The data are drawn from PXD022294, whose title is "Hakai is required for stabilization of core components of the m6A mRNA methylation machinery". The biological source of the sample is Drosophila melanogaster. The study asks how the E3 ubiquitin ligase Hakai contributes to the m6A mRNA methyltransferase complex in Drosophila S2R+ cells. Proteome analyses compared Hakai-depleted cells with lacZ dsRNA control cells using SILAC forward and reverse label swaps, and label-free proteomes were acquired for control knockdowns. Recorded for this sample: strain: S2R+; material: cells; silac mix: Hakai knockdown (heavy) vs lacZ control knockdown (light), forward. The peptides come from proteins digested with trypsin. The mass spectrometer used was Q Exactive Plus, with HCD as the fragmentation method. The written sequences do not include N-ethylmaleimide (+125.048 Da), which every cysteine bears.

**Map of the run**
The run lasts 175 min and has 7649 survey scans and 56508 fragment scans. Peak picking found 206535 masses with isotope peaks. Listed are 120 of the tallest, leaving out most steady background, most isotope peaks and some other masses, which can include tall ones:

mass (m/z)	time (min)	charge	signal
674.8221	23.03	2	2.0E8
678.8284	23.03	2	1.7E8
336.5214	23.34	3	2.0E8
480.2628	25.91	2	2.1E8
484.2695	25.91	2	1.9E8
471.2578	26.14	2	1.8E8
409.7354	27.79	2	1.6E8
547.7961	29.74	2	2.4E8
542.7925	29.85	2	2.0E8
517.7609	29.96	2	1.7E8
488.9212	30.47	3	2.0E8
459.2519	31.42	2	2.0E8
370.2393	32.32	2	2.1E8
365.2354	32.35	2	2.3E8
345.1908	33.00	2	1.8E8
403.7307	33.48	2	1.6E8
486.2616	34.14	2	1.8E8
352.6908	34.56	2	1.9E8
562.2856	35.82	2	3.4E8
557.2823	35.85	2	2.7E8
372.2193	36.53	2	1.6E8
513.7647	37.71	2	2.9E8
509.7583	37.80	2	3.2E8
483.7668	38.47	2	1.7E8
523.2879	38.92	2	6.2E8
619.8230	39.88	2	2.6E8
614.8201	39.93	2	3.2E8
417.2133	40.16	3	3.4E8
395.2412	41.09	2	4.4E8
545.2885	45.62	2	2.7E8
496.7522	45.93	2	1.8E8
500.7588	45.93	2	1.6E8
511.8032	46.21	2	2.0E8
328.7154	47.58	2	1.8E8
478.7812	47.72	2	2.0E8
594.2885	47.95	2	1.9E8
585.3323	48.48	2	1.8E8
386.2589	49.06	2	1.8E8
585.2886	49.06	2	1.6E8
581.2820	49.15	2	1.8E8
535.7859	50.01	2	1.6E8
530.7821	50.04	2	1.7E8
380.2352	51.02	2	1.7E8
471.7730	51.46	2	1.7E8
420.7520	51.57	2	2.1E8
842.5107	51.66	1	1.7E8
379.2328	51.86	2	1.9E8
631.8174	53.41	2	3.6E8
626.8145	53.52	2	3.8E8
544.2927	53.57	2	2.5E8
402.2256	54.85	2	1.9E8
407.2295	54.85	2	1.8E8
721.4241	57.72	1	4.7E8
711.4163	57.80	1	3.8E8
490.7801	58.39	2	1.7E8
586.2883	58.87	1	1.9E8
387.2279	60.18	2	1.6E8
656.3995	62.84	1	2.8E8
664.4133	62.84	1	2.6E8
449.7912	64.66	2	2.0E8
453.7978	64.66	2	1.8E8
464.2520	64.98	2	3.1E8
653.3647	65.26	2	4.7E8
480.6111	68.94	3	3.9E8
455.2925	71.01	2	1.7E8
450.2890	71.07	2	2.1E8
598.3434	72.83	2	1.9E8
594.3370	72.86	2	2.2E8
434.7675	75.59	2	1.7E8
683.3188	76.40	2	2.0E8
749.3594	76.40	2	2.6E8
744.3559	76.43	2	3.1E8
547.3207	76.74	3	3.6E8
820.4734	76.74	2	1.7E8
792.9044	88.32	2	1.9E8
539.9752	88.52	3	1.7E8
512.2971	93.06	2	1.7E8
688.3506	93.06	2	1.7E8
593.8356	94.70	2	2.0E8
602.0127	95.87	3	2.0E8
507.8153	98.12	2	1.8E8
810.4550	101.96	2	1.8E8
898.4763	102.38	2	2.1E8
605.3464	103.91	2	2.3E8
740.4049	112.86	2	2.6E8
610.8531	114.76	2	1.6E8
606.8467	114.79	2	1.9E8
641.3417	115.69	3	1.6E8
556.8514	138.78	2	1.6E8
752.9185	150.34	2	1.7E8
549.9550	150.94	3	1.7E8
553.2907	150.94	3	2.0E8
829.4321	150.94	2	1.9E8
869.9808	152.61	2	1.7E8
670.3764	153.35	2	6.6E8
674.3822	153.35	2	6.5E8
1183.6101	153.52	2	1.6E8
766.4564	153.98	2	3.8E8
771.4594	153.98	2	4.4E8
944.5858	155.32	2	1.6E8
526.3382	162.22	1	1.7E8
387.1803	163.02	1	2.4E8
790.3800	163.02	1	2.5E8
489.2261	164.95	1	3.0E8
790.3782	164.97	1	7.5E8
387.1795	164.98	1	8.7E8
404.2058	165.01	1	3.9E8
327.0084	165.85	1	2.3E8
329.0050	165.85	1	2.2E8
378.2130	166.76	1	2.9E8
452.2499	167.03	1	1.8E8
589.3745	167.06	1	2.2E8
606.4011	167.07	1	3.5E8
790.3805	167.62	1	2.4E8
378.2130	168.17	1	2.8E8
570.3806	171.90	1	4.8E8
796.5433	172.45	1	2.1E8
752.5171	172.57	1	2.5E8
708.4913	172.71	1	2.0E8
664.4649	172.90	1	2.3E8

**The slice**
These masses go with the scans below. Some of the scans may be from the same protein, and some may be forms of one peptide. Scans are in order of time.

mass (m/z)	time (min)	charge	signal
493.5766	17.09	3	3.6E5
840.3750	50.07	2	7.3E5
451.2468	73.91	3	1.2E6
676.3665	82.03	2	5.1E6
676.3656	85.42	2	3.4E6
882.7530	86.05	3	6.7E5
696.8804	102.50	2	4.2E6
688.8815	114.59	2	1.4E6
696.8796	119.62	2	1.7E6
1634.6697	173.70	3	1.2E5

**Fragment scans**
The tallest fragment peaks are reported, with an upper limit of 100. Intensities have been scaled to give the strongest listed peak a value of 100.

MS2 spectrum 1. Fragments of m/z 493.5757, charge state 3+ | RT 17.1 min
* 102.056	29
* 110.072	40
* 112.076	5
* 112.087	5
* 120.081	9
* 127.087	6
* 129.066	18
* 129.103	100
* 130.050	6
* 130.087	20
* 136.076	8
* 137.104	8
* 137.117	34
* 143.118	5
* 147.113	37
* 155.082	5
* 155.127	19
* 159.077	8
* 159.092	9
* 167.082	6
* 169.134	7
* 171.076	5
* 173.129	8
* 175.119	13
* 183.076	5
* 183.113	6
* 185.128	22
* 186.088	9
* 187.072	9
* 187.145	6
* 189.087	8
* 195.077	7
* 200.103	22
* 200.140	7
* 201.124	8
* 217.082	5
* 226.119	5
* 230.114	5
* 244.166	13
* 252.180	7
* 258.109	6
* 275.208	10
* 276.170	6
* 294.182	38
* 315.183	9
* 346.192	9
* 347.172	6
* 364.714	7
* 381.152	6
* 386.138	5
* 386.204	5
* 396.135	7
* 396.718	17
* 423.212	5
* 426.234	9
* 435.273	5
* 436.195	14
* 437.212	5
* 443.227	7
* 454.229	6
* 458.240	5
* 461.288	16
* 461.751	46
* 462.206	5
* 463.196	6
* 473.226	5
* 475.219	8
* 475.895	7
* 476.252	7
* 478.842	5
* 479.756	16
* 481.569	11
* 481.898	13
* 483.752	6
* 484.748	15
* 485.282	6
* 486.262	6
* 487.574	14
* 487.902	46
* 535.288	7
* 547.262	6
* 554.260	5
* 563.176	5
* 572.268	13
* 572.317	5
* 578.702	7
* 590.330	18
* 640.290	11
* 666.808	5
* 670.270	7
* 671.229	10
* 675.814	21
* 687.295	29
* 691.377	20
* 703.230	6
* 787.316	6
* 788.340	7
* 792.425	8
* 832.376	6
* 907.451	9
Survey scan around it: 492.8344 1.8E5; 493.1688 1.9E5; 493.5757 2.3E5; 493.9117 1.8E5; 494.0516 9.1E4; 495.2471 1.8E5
Peptide candidates: unidentified

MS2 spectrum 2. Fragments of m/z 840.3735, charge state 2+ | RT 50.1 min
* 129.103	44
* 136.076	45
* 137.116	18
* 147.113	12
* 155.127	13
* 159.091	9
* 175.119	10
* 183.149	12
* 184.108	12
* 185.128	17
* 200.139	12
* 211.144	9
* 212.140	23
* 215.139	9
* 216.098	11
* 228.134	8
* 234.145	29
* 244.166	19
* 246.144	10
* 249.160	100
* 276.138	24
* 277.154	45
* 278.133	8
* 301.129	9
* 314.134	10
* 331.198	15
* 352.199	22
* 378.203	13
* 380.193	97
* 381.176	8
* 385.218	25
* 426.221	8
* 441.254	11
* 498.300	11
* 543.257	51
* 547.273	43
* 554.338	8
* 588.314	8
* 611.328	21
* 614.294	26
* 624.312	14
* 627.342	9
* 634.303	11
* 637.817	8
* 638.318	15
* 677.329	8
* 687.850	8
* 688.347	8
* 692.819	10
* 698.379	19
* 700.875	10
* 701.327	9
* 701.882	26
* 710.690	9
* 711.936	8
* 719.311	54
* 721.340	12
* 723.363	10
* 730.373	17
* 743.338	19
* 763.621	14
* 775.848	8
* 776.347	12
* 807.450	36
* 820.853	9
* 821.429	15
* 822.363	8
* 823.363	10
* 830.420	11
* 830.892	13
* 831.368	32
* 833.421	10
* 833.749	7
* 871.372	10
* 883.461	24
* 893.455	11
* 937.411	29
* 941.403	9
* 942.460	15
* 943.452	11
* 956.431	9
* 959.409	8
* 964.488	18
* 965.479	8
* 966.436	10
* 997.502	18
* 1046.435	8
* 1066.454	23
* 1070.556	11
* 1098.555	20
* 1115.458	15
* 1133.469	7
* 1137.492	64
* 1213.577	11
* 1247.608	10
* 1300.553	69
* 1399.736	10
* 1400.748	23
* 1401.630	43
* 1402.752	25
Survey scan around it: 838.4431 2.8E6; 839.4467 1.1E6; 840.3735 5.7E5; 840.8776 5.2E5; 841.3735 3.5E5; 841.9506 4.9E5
Peptide candidates: {"(ac)-SLHYAESESSPSESK": "99%"}
Source protein: SD27708p (CG11593, A9UNE0)
Ion assignments: 129.10: y1-H2O | 136.08: immonium Y | 147.11: y1 | 215.14: a2 | 234.15: y2 | 314.13: PSE internal | 352.20: a3 | 380.19: b3 | 543.26: b4 | 547.27: y5 | 614.29: b5 | 634.30: y6 | 719.31: y13++ | 721.34: y7 | 743.34: b6 | 775.85: y14++ | 776.35: y14++ M+1 | 831.37: p-H2O++ | 937.41: y9 | 941.40: b8-H2O | 959.41: b8 | 1046.44: b9 | 1066.45: y10 | 1115.46: b10-H2O | 1133.47: b10 | 1137.49: y11 | 1300.55: y12

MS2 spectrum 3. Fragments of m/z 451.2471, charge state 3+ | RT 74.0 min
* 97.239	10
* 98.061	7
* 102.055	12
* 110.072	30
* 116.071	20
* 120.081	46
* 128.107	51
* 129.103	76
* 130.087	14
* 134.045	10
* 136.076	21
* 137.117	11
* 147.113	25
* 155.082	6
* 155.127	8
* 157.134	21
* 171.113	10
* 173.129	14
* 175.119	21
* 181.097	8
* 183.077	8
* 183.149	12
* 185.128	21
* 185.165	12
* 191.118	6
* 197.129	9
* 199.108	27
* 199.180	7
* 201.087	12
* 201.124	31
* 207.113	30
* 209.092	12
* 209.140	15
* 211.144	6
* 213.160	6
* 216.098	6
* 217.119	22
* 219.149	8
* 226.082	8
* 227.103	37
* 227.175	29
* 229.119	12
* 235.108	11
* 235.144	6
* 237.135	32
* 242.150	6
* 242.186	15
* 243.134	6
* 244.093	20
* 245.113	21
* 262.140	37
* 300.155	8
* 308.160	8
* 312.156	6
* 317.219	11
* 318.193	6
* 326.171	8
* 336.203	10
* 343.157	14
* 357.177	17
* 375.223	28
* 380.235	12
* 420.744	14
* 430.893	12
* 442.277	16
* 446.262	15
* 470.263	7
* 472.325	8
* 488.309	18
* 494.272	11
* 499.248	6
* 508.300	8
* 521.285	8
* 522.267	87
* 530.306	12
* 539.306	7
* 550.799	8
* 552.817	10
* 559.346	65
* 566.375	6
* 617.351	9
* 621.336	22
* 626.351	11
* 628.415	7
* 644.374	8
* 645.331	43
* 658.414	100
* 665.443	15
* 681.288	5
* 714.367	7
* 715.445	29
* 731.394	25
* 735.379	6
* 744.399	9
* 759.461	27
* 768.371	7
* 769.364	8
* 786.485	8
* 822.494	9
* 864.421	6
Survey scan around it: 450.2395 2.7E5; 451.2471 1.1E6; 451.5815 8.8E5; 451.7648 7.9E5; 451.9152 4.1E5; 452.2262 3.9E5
Peptide candidates: {"HVVN(deam)AVNEILKD": "95%"}
Source protein: transketolase (Tkt, Q9VHN7)
Ion assignments: 102.06: immonium E | 110.07: immonium H | 134.05: y1 | 209.14: a2 | 237.14: b2 | 245.11: y2-NH3 | 262.14: y2 | 318.19: b3-H2O | 336.20: b3 | 357.18: NEI internal | 375.22: y3 | 470.26: NEIL internal | 488.31: y4 | 494.27: a5 | 522.27: b5 | 617.35: y5 | 621.34: b6 | 714.37: y6-NH3 | 731.39: y6 | 735.38: b7 | 864.42: b8

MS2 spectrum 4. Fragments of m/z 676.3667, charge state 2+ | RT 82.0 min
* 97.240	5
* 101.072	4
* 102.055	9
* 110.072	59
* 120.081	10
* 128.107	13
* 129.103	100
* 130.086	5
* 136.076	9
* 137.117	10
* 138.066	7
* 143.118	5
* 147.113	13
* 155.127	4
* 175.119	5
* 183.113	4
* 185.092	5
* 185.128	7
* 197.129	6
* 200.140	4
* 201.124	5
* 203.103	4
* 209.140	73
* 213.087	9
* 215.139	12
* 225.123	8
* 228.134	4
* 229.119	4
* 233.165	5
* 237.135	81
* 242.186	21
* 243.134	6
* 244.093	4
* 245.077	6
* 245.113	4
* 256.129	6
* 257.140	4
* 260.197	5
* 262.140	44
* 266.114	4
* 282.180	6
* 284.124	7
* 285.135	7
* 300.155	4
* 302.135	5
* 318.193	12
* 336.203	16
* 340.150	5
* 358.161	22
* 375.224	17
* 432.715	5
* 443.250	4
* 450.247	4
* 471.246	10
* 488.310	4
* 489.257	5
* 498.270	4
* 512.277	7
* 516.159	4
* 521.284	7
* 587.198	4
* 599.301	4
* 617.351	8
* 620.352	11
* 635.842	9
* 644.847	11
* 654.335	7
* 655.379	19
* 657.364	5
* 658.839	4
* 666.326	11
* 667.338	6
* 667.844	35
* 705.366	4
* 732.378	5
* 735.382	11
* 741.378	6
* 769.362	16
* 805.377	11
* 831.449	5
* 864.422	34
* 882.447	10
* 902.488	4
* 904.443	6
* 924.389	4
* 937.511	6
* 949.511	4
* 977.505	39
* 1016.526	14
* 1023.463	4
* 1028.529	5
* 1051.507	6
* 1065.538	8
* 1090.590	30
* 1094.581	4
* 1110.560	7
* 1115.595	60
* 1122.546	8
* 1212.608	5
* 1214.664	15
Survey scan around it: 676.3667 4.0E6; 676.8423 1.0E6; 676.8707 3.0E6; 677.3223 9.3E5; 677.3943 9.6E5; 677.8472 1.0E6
The same neutral mass as scan 3, in a different charge state, but 8 min later. A modification may sit on another residue here, which would move the fragments between the two sites. The peaks in common include scan 3's b2, b3, b7, b8, y2, y3, y4 and y5.
Peptide candidates: {"HVVNAVN(deam)EILKD": "99%"}
Source protein: transketolase (Tkt, Q9VHN7)
Ion assignments: 102.06: immonium E | 110.07: immonium H | 209.14: a2 | 215.14: EI-CO internal | 225.12: EI-H2O internal | 237.14: b2 | 242.19: LK internal | 243.13: EI internal | 245.08: N(deam)E internal | 245.11: y2-NH3 | 262.14: y2 | 318.19: b3-H2O | 336.20: b3 | 340.15: N(deam)EI-H2O internal | 358.16: N(deam)EI internal | 375.22: y3 | 432.72: b8++ | 450.25: b4 | 471.25: N(deam)EIL internal | 488.31: y4 | 489.26: b9++ | 521.28: b5 | 617.35: y5 | 620.35: b6 | 732.38: y6 | 735.38: b7 | 831.45: y7 | 864.42: b8 | 902.49: y8 | 949.51: a9 | 977.51: b9 | 1016.53: y9 | 1090.59: b10 | 1115.60: y10 | 1214.66: y11

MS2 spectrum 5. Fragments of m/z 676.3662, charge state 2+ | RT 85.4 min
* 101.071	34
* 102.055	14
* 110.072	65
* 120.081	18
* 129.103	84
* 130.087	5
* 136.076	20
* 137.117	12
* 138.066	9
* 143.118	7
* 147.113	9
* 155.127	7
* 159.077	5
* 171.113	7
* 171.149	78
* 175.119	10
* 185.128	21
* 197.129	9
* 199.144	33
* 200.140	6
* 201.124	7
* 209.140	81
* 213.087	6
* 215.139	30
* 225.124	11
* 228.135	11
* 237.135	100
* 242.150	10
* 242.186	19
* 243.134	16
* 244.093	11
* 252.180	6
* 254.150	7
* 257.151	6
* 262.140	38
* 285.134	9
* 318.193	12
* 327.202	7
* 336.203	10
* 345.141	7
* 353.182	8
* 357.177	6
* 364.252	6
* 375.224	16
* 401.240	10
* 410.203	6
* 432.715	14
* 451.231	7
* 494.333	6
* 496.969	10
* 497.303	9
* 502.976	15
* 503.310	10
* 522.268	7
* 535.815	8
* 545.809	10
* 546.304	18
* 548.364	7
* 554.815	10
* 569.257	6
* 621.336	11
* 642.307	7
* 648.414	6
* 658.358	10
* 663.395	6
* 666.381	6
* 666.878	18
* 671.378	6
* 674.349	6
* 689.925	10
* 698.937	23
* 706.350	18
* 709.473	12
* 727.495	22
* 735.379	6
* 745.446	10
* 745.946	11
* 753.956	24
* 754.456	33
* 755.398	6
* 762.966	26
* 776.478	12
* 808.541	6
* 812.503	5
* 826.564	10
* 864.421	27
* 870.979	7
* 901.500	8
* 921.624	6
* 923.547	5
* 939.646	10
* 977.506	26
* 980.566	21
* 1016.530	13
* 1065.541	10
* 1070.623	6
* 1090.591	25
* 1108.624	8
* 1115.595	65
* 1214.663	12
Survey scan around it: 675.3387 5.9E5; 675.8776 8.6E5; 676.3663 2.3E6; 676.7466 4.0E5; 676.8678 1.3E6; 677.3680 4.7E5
The same precursor as scan 4, but 3 min later. A modification may sit on another residue here, which would move the fragments between the two sites. Shared peaks include scan 4's b8++, b9, b10, y2, y3, y9, y10 and y11.
Peptide candidates: {"HVVN(deam)AVNEILKD": "99%"}
Source protein: transketolase (Tkt, Q9VHN7)
Ion assignments: 102.06: immonium E | 110.07: immonium H | 209.14: a2 | 237.14: b2 | 262.14: y2 | 318.19: b3-H2O | 336.20: b3 | 357.18: NEI internal | 375.22: y3 | 432.72: b8++ | 451.23: b4 | 522.27: b5 | 621.34: b6 | 735.38: b7 | 864.42: b8 | 901.50: y8 | 977.51: b9 | 1016.53: y9 | 1090.59: b10 | 1115.60: y10 | 1214.66: y11

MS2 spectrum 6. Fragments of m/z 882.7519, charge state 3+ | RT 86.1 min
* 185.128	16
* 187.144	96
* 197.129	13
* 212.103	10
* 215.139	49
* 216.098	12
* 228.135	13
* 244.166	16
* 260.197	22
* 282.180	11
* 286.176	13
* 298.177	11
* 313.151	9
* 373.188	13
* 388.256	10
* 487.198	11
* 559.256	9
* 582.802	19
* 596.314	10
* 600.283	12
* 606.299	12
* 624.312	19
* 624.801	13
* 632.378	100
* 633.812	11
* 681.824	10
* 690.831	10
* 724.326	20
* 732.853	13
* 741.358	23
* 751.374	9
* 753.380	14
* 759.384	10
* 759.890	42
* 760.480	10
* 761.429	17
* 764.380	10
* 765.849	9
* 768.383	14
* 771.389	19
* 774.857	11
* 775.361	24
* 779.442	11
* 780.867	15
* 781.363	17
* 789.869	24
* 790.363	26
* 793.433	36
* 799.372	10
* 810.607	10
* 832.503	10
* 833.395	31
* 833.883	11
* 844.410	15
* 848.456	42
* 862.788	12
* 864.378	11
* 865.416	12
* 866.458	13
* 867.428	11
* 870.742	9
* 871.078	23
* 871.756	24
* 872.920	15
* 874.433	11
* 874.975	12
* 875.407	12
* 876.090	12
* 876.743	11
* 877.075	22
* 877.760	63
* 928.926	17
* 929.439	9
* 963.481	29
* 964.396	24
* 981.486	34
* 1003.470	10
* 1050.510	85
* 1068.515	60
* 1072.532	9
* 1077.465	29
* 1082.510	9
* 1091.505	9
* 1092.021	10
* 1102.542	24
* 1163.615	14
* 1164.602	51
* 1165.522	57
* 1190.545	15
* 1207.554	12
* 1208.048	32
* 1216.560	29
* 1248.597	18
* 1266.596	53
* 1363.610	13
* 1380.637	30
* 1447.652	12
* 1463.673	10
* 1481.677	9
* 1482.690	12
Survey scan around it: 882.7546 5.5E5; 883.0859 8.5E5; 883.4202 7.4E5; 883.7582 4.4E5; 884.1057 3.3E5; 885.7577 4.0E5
Peptide candidates: {"TLANSHPLM(ox)SPTNTDSDSEPFQLK": "99%"}
Source protein: SD27708p (CG11593, A9UNE0)
Ion assignments: 185.13: LA internal | 187.14: a2 | 197.13: b2-H2O | 215.14: b2 | 216.10: TN internal | 260.20: y2 | 286.18: b3 | 313.15: PTN internal | 373.19: PFQ internal | 388.26: y3 | 596.31: a6 | 606.30: b6-H2O | 624.31: b6 | 624.80: b12-H2O++ | 632.38: y5 | 633.81: b12++ | 681.82: b13-H2O++ | 690.83: b13++ | 741.36: b14++ | 761.43: y6 | 780.87: y14-H2O++ | 781.36: y14-NH3++ | 789.87: y14++ | 790.36: b15-NH3++ | 833.88: b16-NH3++ | 848.46: y7 | 876.74: p-H2O+++ | 877.08: p-NH3+++ | 963.48: y8 | 981.49: b9 | 1050.51: y9 | 1068.52: b10 | 1207.55: y22-H2O++ | 1208.05: y22-NH3++ | 1216.56: y22++ | 1248.60: b12-H2O

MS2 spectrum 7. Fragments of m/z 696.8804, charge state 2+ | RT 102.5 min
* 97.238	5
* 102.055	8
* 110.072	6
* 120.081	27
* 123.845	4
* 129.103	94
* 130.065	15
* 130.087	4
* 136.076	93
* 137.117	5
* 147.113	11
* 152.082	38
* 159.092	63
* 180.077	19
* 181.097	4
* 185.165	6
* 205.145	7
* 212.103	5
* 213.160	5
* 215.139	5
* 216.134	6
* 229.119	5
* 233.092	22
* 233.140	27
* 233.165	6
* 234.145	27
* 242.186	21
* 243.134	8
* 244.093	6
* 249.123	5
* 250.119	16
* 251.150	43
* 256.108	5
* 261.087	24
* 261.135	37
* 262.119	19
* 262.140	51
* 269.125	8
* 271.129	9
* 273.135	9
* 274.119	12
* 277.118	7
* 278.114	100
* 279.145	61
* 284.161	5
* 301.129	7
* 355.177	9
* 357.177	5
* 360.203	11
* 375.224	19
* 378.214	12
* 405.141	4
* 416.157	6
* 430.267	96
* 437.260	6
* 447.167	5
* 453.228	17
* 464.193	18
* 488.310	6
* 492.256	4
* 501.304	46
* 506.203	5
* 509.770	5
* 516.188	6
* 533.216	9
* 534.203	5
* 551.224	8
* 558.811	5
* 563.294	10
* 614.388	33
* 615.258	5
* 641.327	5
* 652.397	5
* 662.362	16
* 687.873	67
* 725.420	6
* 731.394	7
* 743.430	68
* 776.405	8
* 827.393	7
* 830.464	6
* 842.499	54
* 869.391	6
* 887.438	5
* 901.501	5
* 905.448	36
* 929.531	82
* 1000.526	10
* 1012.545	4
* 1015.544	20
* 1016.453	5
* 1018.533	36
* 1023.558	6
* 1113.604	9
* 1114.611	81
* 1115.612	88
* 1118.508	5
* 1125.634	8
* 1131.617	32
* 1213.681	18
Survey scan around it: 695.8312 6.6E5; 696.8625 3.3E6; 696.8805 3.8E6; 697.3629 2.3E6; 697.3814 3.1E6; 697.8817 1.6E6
Relative to scan 3, this peptide measures about 41.03 Da heavier. Recurring here: scan 3's y2, y3, y4 and y6. Moved by the same mass: scan 3's b5 to 563.29, b6 to 662.36, b7 to 776.41, b8 to 905.45.
Peptide candidates: {"(ac)-HVVNAVNEILKD": "75%"}
Source protein: transketolase (Tkt, Q9VHN7), if the peptide is right
Ion assignments: 102.06: immonium E | 110.07: immonium H | 152.08: a1 | 180.08: b1 | 251.15: a2 | 261.14: b2-H2O | 262.14: y2 | 279.15: b2 | 357.18: NEI internal | 360.20: b3-H2O | 375.22: y3 | 378.21: b3 | 453.23: b8++ | 488.31: y4 | 492.26: b4 | 509.77: b9++ | 563.29: b5 | 662.36: b6 | 687.87: p-H2O++ | 731.39: y6 | 776.41: b7 | 830.46: y7 | 887.44: b8-H2O | 901.50: y8 | 905.45: b8 | 1000.53: b9-H2O | 1015.54: y9 | 1018.53: b9 | 1113.60: b10-H2O | 1114.61: y10 | 1115.61: y10 M+1 | 1131.62: b10 | 1213.68: y11

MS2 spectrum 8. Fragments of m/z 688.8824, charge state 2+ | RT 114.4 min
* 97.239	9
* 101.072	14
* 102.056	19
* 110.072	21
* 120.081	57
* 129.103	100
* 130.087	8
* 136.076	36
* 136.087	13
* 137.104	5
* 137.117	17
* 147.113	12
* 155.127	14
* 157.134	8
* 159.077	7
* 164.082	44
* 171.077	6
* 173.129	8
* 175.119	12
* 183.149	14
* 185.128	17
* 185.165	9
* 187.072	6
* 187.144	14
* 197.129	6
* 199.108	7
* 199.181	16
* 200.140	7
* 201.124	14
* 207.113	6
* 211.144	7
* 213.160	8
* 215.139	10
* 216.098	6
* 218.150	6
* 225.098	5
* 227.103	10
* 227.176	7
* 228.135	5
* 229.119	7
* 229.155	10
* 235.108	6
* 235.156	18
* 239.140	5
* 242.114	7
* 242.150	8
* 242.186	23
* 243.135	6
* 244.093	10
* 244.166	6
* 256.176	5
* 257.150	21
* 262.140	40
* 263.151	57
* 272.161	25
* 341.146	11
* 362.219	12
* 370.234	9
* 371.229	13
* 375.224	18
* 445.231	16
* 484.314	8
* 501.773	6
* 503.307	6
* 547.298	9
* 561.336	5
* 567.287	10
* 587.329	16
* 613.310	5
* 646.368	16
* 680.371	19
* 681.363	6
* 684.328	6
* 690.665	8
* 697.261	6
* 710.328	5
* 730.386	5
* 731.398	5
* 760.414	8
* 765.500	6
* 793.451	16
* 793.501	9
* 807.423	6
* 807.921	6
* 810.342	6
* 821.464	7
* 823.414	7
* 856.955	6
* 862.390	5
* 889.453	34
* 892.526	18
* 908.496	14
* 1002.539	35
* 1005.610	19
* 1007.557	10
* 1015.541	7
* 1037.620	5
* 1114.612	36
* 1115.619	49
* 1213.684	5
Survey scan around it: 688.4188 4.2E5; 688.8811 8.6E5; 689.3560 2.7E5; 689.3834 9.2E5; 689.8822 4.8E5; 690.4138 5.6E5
Against scan 3, the neutral mass is about 25.03 Da heavier. The peaks in common include scan 3's y2, y3 and y6. Moved by the same mass: scan 3's b5 to 547.30, b6 to 646.37, b7 to 760.41, b8 to 889.45.
Peptide candidates: {"(+26)-HVVNAVNEILKD": "80%"}
Source protein: transketolase (Tkt, Q9VHN7), if the peptide is right
Ion assignments: 102.06: immonium E | 110.07: immonium H | 136.09: a1 | 164.08: b1 | 235.16: a2 | 262.14: y2 | 263.15: b2 | 362.22: b3 | 375.22: y3 | 445.23: b8++ | 484.31: EILK internal | 501.77: b9++ | 547.30: b5 | 646.37: b6 | 680.37: p-NH3++ | 731.40: y6 | 760.41: b7 | 889.45: b8 | 1002.54: b9 | 1015.54: y9 | 1114.61: y10 | 1115.62: b10 | 1213.68: y11

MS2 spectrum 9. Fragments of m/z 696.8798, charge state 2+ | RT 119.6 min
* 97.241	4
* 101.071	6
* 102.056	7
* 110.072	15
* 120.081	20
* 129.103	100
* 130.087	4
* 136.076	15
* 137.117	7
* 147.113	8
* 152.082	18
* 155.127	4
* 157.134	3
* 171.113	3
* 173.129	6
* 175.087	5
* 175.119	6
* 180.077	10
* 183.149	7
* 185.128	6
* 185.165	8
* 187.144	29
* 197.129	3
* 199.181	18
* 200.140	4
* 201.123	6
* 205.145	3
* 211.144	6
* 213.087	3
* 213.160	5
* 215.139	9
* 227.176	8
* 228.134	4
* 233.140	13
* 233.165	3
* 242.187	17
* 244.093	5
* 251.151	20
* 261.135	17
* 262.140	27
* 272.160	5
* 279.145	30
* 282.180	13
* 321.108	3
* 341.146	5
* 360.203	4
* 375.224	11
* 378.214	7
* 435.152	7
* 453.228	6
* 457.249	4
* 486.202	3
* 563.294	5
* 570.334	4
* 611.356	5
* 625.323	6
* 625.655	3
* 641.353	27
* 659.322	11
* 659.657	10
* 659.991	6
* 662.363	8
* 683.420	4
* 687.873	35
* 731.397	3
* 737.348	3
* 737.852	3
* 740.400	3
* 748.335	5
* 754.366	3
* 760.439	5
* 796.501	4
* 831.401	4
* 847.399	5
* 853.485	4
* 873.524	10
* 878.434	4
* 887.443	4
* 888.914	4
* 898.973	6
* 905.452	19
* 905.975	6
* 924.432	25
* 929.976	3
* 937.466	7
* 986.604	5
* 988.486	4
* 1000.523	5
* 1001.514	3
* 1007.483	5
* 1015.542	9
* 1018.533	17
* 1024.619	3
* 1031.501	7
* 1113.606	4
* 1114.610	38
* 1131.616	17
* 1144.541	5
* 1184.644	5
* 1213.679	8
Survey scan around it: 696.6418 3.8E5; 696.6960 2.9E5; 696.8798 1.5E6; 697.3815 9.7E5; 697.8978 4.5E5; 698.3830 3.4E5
Compared with scan 3, the neutral mass is about 41.03 Da heavier. Shared peaks include scan 3's y2, y3 and y6. Moved by the same mass: scan 3's b5 to 563.29, b6 to 662.36, b8 to 905.45.
Peptide candidates: {"(ac)-HVVNAVNEILKD": "75%"}
Source protein: transketolase (Tkt, Q9VHN7), if the peptide is right
Ion assignments: 102.06: immonium E | 110.07: immonium H | 152.08: a1 | 180.08: b1 | 251.15: a2 | 261.14: b2-H2O | 262.14: y2 | 279.15: b2 | 360.20: b3-H2O | 375.22: y3 | 378.21: b3 | 453.23: b8++ | 563.29: b5 | 662.36: b6 | 687.87: p-H2O++ | 731.40: y6 | 887.44: b8-H2O | 905.45: b8 | 1000.52: b9-H2O | 1001.51: b9-NH3 | 1015.54: y9 | 1018.53: b9 | 1113.61: b10-H2O | 1114.61: y10 | 1131.62: b10 | 1213.68: y11

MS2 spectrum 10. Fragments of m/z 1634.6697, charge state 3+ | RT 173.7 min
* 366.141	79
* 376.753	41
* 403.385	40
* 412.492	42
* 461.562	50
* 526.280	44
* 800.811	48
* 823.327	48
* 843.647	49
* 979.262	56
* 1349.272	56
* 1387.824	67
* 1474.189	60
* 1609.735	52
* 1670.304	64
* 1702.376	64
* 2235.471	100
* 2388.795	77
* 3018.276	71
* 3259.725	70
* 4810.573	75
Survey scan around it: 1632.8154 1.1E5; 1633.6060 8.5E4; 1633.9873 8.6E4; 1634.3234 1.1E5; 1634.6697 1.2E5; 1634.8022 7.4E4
Peptide candidates: unknown

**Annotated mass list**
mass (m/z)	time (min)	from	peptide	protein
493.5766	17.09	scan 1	unlabelled	-
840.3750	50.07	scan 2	(ac)-SLHYAESESSPSESK	SD27708p (A9UNE0)
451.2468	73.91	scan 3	HVVN(deam)AVNEILKD	Tkt
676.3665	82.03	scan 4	HVVNAVN(deam)EILKD	Tkt
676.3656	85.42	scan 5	HVVN(deam)AVNEILKD	Tkt
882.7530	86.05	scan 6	TLANSHPLM(ox)SPTNTDSDSEPFQLK	SD27708p (A9UNE0)
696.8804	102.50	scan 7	(ac)-HVVNAVNEILKD (uncertain)	Tkt, if the peptide is right
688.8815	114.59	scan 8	(+26)-HVVNAVNEILKD (uncertain)	Tkt, if the peptide is right
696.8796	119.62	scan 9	(ac)-HVVNAVNEILKD (uncertain)	Tkt, if the peptide is right
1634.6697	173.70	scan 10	unlabelled	-

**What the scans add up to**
- Scans 2 and 6: 2 peptides of SD27708p (CG11593, A9UNE0). These scans cover residues 23-37 and 114-137 of its 505 residues.